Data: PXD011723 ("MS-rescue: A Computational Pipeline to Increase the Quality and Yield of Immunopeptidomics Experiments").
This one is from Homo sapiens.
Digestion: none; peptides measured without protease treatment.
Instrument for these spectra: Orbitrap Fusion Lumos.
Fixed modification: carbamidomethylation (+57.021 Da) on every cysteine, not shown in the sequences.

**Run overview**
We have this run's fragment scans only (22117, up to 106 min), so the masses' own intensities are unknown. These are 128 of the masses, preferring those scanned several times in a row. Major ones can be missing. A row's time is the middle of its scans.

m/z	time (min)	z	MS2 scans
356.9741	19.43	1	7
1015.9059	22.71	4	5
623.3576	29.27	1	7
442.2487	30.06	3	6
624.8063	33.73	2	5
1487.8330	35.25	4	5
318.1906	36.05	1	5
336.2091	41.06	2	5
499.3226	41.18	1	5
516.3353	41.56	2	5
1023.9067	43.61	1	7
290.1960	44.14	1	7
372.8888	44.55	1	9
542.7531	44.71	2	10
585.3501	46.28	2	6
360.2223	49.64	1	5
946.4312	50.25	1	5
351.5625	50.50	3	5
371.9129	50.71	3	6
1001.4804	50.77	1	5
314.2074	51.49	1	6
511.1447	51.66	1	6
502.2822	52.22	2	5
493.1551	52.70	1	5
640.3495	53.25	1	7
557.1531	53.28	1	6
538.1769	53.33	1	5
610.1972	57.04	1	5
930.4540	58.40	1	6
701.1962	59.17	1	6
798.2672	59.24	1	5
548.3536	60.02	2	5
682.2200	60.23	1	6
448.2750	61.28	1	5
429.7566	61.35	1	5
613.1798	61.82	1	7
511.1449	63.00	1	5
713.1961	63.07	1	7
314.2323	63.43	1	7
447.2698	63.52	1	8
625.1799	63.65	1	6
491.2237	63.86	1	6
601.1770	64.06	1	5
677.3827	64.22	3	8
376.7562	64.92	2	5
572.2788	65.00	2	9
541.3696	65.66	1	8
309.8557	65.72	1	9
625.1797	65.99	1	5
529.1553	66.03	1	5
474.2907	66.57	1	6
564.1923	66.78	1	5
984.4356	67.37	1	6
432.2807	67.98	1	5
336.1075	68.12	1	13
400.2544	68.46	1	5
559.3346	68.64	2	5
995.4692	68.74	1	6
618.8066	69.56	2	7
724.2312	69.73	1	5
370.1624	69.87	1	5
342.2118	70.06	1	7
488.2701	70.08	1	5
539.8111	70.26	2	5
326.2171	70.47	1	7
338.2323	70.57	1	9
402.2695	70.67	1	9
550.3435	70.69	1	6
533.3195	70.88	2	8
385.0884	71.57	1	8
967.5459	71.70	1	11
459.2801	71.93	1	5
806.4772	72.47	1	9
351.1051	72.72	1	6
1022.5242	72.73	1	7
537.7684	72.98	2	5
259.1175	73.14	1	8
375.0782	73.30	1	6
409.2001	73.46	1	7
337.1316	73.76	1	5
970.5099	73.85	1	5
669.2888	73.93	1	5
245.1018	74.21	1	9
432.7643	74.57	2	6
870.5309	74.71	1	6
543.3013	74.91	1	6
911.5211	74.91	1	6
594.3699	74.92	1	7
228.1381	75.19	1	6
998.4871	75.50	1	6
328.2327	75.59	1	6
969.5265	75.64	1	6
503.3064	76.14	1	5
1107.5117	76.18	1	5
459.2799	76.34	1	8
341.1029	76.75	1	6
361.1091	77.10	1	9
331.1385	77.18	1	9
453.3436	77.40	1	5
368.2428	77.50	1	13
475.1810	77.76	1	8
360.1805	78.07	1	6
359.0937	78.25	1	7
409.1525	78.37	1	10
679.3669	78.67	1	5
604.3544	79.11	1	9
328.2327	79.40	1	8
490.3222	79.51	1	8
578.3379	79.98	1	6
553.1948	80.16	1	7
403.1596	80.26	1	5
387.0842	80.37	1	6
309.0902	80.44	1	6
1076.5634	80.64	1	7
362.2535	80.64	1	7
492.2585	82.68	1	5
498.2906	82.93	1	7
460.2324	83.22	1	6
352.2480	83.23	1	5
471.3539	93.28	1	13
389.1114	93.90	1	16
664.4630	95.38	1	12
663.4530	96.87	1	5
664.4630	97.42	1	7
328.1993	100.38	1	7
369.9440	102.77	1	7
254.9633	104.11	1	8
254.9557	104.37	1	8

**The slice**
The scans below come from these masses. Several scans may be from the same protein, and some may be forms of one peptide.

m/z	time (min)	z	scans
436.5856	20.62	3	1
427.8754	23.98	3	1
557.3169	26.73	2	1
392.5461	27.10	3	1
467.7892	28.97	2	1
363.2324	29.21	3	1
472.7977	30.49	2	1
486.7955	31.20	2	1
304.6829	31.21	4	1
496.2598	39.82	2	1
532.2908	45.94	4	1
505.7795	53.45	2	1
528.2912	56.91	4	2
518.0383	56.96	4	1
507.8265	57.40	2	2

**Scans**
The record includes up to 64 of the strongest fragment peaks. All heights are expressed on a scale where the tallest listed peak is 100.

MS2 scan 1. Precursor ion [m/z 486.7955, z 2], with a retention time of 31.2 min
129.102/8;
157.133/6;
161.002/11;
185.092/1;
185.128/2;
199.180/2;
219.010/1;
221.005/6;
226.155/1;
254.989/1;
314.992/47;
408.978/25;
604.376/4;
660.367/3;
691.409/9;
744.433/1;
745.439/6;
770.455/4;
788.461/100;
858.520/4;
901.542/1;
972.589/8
Fragment annotation: y5+ (604.38), y6+ (691.41), y7+ (788.46), y8+ (901.54), b2+ (185.13), y1-H2O+ (129.10), y7-H2O+ (770.46), a2+ (157.13), internal-PS (185.09)
Sequence: ALPSSIRTK
Certainty: very strong, 99%
Alternative assignments: -

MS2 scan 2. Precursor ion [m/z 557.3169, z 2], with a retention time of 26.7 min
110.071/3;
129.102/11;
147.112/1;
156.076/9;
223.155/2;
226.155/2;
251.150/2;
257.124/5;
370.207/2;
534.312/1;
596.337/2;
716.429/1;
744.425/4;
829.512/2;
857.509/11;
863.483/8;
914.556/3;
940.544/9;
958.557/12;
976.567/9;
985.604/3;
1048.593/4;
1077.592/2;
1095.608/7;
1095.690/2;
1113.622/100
Fragment annotation: y1+ (156.08), y2+ (257.12), y3+ (370.21), y7+ (863.48), y8+ (976.57), b2+ (251.15), b6+ (744.43), b7+ (857.51), b8+ (958.56), b8-H2O+ (940.54), a2+ (223.16), a6+ (716.43), a7+ (829.51), prec+ (1113.62), immonium H (110.07)
Sequence: HLSRHILTH
Certainty: very strong, 99%
Alternative assignments: -

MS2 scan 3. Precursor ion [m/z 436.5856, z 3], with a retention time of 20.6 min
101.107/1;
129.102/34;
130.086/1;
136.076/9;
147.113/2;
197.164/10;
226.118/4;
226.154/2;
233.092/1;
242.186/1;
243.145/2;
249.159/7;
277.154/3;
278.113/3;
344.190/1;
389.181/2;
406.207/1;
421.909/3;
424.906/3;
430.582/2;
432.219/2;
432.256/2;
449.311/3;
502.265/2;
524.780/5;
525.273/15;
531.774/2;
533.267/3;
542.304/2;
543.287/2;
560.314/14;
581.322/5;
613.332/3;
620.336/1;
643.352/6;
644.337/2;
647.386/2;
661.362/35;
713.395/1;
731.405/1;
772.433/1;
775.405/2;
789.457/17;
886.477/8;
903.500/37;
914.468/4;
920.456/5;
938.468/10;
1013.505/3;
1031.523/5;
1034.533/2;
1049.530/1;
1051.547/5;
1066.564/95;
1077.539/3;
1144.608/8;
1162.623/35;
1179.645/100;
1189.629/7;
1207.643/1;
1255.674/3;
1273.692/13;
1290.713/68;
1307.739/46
Fragment annotation: y1+ (147.11), y3+ (432.26), y4+ (560.31), y5+ (661.36), y6+ (789.46), y7+ (903.50), y8+ (1066.56), y9+ (1179.65), b2+ (242.19), b5+ (647.39), b9++ (581.32), y1-H2O+ (129.10), y1-NH3+ (130.09), y4-H2O+ (542.30), y4-NH3+ (543.29), y5-H2O+ (643.35), y5-NH3+ (644.34), y6-NH3+ (772.43), y7-NH3+ (886.48), y8-NH3+ (1049.53), y8-H2O++ (524.78), y8-NH3++ (525.27), y9-NH3+ (1162.62), b4-NH3+ (502.27), b6-NH3+ (731.41), b9-NH3+ (1144.61), a1+ (101.11), prec-H2O+++ (430.58), prec+ (1307.74), internal-NK (243.15), internal-IY-CO (249.16), internal-IY (277.15), internal-YN (278.11), internal-NKT (344.19), internal-YNK (406.21), immonium Y (136.08)
Sequence: KIYNKTQREK
Certainty: very strong, 99%
Alternative assignments: -

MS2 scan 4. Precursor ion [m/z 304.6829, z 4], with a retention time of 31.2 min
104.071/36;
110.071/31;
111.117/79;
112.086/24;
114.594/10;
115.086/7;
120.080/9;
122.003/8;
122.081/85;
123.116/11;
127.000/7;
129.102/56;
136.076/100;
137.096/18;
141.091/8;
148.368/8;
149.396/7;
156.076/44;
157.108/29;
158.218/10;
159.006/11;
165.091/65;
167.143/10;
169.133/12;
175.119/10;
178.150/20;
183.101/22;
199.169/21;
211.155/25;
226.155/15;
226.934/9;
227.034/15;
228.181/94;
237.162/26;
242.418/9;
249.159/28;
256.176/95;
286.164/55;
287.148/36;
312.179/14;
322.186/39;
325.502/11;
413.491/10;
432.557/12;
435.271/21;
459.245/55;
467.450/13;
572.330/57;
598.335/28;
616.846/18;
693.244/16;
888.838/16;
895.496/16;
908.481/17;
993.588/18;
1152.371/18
Fragment annotation: y1+ (156.08), y2+ (312.18), y3+ (459.25), y4+ (572.33), b2+ (256.18), b2-NH3++ (120.08), a2+ (228.18), immonium H (110.07), immonium R-NH3 (112.09), immonium Y (136.08)
Sequence: RVPKYIFRH
Certainty: very strong, 99%
Alternative assignments: -

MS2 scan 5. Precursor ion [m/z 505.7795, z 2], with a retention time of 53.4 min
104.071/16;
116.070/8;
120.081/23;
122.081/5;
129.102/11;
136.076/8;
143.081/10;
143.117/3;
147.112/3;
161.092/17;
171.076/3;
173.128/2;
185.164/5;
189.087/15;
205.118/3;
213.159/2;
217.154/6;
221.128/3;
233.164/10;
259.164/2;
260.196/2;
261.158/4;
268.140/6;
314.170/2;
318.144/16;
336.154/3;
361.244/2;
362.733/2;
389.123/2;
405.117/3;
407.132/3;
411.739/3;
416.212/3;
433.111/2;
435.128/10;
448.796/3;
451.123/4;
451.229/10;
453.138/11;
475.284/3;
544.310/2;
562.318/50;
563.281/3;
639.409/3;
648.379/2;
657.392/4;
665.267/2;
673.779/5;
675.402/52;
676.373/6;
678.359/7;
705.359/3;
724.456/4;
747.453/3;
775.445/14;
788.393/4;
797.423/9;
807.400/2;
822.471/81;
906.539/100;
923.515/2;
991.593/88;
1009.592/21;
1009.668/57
Fragment annotation: y1+ (147.11), y2+ (260.20), y3+ (361.24), y4+ (475.28), y5+ (562.32), y6+ (675.40), y7+ (822.47), y7++ (411.74), y8+ (923.52), b2+ (189.09), b3+ (336.15), y1-H2O+ (129.10), y5-H2O+ (544.31), y6-H2O+ (657.39), b2-H2O+ (171.08), b3-H2O+ (318.14), a2+ (161.09), internal-LSNT (416.21), immonium F (120.08)
Sequence: STFLSNTLK
Certainty: very strong, 99%
Alternative assignments: -

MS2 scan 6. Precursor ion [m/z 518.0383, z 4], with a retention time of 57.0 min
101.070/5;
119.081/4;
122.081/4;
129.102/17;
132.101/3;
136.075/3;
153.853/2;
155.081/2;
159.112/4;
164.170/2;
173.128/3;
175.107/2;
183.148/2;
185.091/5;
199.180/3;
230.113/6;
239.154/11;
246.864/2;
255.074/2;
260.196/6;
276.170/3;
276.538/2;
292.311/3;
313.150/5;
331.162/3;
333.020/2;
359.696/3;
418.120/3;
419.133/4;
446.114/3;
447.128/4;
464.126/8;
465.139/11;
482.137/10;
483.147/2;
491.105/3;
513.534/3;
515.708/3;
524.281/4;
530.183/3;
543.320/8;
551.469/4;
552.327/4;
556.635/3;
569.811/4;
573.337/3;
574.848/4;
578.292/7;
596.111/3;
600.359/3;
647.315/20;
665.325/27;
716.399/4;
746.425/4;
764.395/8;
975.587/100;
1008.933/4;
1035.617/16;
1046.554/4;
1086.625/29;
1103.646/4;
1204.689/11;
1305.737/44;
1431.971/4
Fragment annotation: y1+ (132.10), y2+ (260.20), y8+ (975.59), y9+ (1103.65), y9++ (552.33), y10+ (1204.69), y11+ (1305.74), y13++ (746.43), b2+ (276.17), b6+ (578.29), b7+ (665.33), b8+ (764.40), y9-NH3+ (1086.63), y9-H2O++ (543.32), b7-H2O+ (647.32), prec-H2O++++ (513.53), internal-TQ (230.11), internal-TTQ-H2O (313.15), internal-TTQ (331.16), internal-PTEFKI (716.40), immonium Q (101.07)
Sequence: FKSSGASVTTQPTEFKIKL
Certainty: very strong, 99%
Alternative assignments: -

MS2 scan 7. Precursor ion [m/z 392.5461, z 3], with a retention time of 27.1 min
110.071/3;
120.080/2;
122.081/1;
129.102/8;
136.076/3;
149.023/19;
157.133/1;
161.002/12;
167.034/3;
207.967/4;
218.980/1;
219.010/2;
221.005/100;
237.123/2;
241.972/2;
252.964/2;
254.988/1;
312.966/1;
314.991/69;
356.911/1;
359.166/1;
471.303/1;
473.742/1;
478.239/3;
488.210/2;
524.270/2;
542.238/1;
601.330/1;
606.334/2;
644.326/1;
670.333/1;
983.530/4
Fragment annotation: y4+ (542.24), y5+ (670.33), y7++ (473.74), y8++ (524.27), y4-CH4SO+ (478.24), y5-CH4SO+ (606.33), y8-CH4SO+ (983.53), immonium Y (136.08)
Sequence: KTYLKGM(ox)RY
Certainty: strong, 90%
Alternative assignments: -

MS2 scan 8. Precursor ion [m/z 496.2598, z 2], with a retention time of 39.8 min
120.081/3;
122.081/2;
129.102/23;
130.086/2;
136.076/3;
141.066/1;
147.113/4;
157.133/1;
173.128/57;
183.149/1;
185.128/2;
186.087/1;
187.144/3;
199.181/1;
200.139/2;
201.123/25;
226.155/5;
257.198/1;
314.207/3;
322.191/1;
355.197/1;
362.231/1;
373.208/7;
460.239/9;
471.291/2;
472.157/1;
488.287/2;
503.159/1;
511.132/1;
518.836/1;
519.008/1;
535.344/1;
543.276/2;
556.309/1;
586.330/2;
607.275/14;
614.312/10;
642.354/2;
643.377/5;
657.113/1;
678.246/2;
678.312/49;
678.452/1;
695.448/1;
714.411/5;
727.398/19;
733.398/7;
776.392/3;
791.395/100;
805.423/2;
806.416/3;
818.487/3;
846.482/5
Fragment annotation: y1+ (147.11), y3+ (373.21), y4+ (460.24), y5+ (607.28), y6+ (678.31), y7+ (791.40), b2+ (201.12), b3+ (314.21), y1-H2O+ (129.10), y1-NH3+ (130.09), y3-H2O+ (355.20), y5-CH4SO+ (543.28), y6-CH4SO+ (614.31), y7-CH4SO+ (727.40), a2+ (173.13), internal-LA-CO (157.13), internal-LA (185.13)
Sequence: SLLAM(ox)SPEK
Certainty: very strong, 99%
Alternative assignments: -

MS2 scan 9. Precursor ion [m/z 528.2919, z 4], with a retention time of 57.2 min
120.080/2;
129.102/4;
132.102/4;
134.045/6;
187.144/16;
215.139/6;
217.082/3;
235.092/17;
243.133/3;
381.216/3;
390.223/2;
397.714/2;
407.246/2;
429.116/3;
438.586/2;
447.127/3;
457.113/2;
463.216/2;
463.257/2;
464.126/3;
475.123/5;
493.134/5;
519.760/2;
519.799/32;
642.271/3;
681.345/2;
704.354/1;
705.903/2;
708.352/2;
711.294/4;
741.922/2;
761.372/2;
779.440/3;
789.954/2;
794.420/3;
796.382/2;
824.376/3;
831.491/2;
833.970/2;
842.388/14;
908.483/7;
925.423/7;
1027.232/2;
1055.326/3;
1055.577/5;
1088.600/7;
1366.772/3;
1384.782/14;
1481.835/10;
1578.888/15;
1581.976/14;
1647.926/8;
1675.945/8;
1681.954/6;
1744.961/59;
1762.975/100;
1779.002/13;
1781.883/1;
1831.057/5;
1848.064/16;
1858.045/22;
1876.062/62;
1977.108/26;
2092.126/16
Fragment annotation: y1+ (134.05), y2+ (235.09), y9++ (463.26), y16++ (833.97), b5+ (704.35), b6+ (761.37), b9+ (1088.60), b11+++ (438.59), b12+ (1384.78), b13+ (1481.84), b14+ (1578.89), b14++ (789.95), b15+ (1675.95), b16+ (1762.98), b17+ (1876.06), b18+ (1977.11), y2-H2O+ (217.08), y7-H2O+ (708.35), y9-NH3+ (908.48), b12-H2O+ (1366.77), b16-H2O+ (1744.96), b17-H2O+ (1858.05), a17+ (1848.06), prec++ (1055.58), internal-LT-CO (187.14), internal-LT (215.14), immonium F (120.08)
Sequence: (ac)-MNRLFGKAKPKAPPPSLTD
Certainty: very strong, 99%
Alternative assignments: -

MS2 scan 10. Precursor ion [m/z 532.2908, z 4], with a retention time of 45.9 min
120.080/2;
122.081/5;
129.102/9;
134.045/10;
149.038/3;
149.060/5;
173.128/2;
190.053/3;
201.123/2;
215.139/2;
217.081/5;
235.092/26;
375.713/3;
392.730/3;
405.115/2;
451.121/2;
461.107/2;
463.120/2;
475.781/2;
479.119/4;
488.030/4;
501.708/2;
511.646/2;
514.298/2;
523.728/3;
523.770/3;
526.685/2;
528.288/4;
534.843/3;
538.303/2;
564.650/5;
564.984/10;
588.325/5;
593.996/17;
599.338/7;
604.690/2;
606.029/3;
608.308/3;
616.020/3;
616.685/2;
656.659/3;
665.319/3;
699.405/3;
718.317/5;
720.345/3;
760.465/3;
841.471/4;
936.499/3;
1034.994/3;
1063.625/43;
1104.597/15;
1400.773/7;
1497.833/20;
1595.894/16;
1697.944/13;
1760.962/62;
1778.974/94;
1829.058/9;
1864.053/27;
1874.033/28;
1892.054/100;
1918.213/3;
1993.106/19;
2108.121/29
Compared with scan 9, this peptide measures about 16.00 Da heavier. Recurring here: that scan's y1+ and y2+. Shifted by that mass: scan 9's b5+ to 720.35, b9+ to 1104.60, b12+ to 1400.77, b13+ to 1497.83, b16+ to 1778.97.
Fragment annotation: y1+ (134.05), y2+ (235.09), b1+ (190.05), b5+ (720.35), b9+ (1104.60), b12+ (1400.77), b13+ (1497.83), b15+++ (564.65), b16+ (1778.97), b17+ (1892.05), b18+ (1993.11), y2-H2O+ (217.08), b7-CH4SO+ (841.47), b16-H2O+ (1760.96), b17-H2O+ (1874.03), a17+ (1864.05), internal-SL-CO (173.13), internal-SL (201.12), internal-LT (215.14), immonium F (120.08), b15+++ isotope (564.98)
Sequence: (ac)-M(ox)NRLFGKAKPKAPPPSLTD
Certainty: very strong, 99%
Alternative assignments: -

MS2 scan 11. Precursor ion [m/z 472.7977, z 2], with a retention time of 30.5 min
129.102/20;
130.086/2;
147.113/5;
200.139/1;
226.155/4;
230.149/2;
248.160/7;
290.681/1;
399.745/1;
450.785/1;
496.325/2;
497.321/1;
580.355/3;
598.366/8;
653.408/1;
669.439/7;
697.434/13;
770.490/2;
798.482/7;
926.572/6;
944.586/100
Fragment annotation: y1+ (147.11), y2+ (248.16), b6+ (598.37), b7+ (697.43), b8+ (798.48), b8++ (399.75), y1-H2O+ (129.10), y1-NH3+ (130.09), y2-H2O+ (230.15), b6-H2O+ (580.36), b6-H2O++ (290.68), a7+ (669.44), a8+ (770.49), prec+ (944.59)
Sequence: AIRSVAVTK
Certainty: moderate, 80%
Alternative assignments: -

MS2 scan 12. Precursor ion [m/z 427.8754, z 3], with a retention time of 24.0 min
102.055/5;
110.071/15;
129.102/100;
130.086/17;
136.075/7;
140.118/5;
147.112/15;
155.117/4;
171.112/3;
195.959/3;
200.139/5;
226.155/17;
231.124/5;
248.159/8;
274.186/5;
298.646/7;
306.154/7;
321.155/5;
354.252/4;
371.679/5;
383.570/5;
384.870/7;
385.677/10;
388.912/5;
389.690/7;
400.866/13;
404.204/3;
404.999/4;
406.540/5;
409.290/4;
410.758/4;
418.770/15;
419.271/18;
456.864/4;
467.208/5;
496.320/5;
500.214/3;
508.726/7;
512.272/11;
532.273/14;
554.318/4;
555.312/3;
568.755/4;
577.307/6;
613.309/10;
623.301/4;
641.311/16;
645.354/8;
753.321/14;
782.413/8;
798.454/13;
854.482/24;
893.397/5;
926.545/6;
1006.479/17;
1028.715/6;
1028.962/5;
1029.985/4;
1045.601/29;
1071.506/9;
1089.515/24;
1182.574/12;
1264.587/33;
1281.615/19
Fragment annotation: y1+ (147.11), y2+ (248.16), y4+ (512.27), y6++ (389.69), y7+ (893.40), y8+ (1006.48), b5+ (641.31), b5++ (321.16), b6++ (385.68), b7++ (467.21), y1-H2O+ (129.10), y1-NH3+ (130.09), y9-CH4SO+ (1089.52), y9-NH3++ (568.76), b5-CH4SO+ (577.31), b5-H2O+ (623.30), b6-NH3+ (753.32), b8-H2O++ (508.73), b9-CH4SO+ (1071.51), a5+ (613.31), prec-CH4SO+++ (406.54), prec+ (1281.62), immonium E (102.06), immonium H (110.07), immonium Y (136.08)
Sequence: KM(ox)LDHEYTTK
Certainty: very strong, 99%
Alternative assignments: -

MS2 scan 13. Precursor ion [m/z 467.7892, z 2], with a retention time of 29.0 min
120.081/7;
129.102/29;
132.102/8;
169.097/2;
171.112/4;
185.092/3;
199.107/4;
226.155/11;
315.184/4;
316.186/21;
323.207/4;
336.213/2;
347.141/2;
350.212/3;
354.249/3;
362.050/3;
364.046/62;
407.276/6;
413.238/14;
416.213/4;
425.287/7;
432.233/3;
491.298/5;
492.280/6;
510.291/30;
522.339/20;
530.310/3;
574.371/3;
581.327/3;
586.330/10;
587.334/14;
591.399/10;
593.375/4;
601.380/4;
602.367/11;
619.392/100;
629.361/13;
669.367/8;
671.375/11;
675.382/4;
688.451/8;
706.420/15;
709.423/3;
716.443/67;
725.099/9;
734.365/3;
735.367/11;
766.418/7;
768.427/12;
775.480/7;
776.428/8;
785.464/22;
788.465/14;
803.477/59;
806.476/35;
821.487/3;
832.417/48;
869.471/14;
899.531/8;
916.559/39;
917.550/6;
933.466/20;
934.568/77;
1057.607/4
Fragment annotation: y1+ (132.10), y3+ (316.19), y4+ (413.24), y5+ (510.29), y6+ (581.33), y7+ (709.42), y8+ (806.48), b2+ (226.16), b3+ (354.25), b4+ (425.29), b5+ (522.34), b6+ (619.39), b7+ (716.44), b8+ (803.48), y5-H2O+ (492.28), y8-H2O+ (788.47), b4-H2O+ (407.28), b6-H2O+ (601.38), b6-NH3+ (602.37), b7-NH3++ (350.21), b8-H2O+ (785.46), a6+ (591.40), a7+ (688.45), a8+ (775.48), prec+ (934.57), internal-AP (169.10), internal-PS (185.09), internal-PKAPP (491.30)
Sequence: KPKAPPPSL
Certainty: very strong, 99%
Alternative assignments: -

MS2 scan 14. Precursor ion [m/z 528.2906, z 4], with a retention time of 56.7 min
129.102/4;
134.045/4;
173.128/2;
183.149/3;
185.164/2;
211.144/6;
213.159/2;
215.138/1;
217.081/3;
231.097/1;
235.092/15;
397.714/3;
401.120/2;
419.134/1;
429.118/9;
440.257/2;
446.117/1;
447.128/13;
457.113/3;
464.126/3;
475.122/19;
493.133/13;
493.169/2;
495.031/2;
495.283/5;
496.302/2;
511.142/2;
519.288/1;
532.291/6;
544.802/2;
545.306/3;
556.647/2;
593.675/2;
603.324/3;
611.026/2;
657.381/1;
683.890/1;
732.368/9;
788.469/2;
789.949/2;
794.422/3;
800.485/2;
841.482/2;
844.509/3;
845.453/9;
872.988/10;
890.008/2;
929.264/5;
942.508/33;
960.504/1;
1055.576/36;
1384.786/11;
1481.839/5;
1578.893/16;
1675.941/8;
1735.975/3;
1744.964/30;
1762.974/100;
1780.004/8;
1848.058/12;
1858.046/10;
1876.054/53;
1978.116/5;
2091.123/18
The same precursor as scan 9. Recurring here: scan 9's b13+, b14+, b14++, b15+, b16+, b17+, y1+ and y2+.
Fragment annotation: y1+ (134.05), y2+ (235.09), b8+ (960.50), b9++ (544.80), b11++ (657.38), b12+ (1384.79), b13+ (1481.84), b14+ (1578.89), b14++ (789.95), b15+ (1675.94), b16+ (1762.97), b17+ (1876.05), y2-H2O+ (217.08), b12-H2O++ (683.89), b16-H2O+ (1744.96), b16-H2O++ (872.99), b17-H2O+ (1858.05), a17+ (1848.06), prec++ (1055.58), internal-LT (215.14)
Sequence: (ac)-MNRLFGKAKPKAPPPSLTD
Certainty: very strong, 98%
Alternative assignments: -

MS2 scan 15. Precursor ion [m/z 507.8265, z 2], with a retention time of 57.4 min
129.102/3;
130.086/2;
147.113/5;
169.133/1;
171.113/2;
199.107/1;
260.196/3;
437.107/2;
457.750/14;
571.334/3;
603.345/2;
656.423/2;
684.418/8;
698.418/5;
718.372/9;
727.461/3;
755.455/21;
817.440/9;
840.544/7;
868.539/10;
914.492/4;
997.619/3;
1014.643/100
Fragment annotation: y1+ (147.11), y2+ (260.20), b5+ (571.33), b6+ (684.42), b7+ (755.46), b8+ (868.54), y1-H2O+ (129.10), y1-NH3+ (130.09), a6+ (656.42), a7+ (727.46), a8+ (840.54), prec+ (1014.64)
Sequence: RLFPGLAIK
Certainty: very strong, 99%
Alternative assignments: -
Probably mixed in: TPVDDRISL, charge 2, m/z 508.27; its peaks: b2+ (199.11), y5+ (603.35), y6+ (718.37), y7+ (817.44), y8+ (914.49)

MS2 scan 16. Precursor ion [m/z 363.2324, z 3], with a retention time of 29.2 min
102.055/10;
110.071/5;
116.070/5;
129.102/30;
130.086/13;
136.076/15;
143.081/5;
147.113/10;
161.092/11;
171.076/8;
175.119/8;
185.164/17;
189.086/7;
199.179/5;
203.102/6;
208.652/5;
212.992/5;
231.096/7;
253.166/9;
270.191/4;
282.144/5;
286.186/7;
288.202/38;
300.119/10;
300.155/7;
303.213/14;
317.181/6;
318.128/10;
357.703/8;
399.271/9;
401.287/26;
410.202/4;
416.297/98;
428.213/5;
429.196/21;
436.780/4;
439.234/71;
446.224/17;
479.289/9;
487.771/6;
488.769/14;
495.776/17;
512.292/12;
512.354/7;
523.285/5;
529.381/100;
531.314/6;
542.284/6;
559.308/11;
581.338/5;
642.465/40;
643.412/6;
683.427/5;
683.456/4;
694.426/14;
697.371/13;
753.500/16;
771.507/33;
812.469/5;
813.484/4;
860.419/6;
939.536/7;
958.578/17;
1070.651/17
Fragment annotation: y1+ (147.11), y2+ (303.21), y3+ (416.30), y3++ (208.65), y4+ (529.38), y5+ (642.47), y6+ (771.51), y7++ (436.78), b3+ (317.18), b4+ (446.22), b5+ (559.31), y1-H2O+ (129.10), y1-NH3+ (130.09), y2-NH3+ (286.19), y3-NH3+ (399.27), y4-NH3+ (512.35), y6-H2O+ (753.50), b3-NH3+ (300.16), b4-H2O+ (428.21), b4-NH3+ (429.20), b5-NH3+ (542.28), a5+ (531.31), internal-ST-CO (161.09), internal-ST-H2O (171.08), internal-ST (189.09), internal-TE-CO (203.10), internal-TE (231.10), internal-IR (270.19), internal-STE-H2O (300.12), internal-STE (318.13), immonium E (102.06)
Sequence: KSTELLIRK
Certainty: very strong, 99%
Alternative assignments: -

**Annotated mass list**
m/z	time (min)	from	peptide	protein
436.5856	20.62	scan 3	KIYNKTQREK	TOP1
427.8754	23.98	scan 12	KM(ox)LDHEYTTK	TOP1
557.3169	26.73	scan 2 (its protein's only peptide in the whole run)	HLSRHILTH	GTF3A (rests on one peptide)
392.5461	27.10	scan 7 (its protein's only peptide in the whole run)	KTYLKGM(ox)RY	TYW1 (rests on one peptide)
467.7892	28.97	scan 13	KPKAPPPSL	CHMP5
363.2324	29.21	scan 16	KSTELLIRK	H3-3A (or a close relative)
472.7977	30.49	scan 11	AIRSVAVTK (uncertain)	-
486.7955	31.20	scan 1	ALPSSIRTK	POLDIP3
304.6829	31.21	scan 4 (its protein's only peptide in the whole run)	RVPKYIFRH	ALAS1 (rests on one peptide)
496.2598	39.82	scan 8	SLLAM(ox)SPEK	MYO7B
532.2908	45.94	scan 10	(ac)-M(ox)NRLFGKAKPKAPPPSLTD	CHMP5
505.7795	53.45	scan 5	STFLSNTLK	ZNF644
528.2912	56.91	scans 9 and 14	(ac)-MNRLFGKAKPKAPPPSLTD	CHMP5
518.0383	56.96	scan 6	FKSSGASVTTQPTEFKIKL	POLDIP3
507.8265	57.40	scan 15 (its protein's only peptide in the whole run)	RLFPGLAIK	KIF2C (rests on one peptide)

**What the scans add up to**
- Scans 1 and 6: 2 peptides of Polymerase delta-interacting protein 3 (POLDIP3, Q9BY77). These scans cover residues 240-248 and 403-421 of its 421 residues.
- Scans 3 and 12: 2 peptides of DNA topoisomerase 1 (TOP1, P11387). These scans cover residues 262-271 and 742-751 of its 765 residues.
- Scans 9, 10, 13 and 14: 2 peptides of Charged multivesicular body protein 5 (CHMP5, Q9NZZ3). These scans cover residues 1-19 of its 219 residues.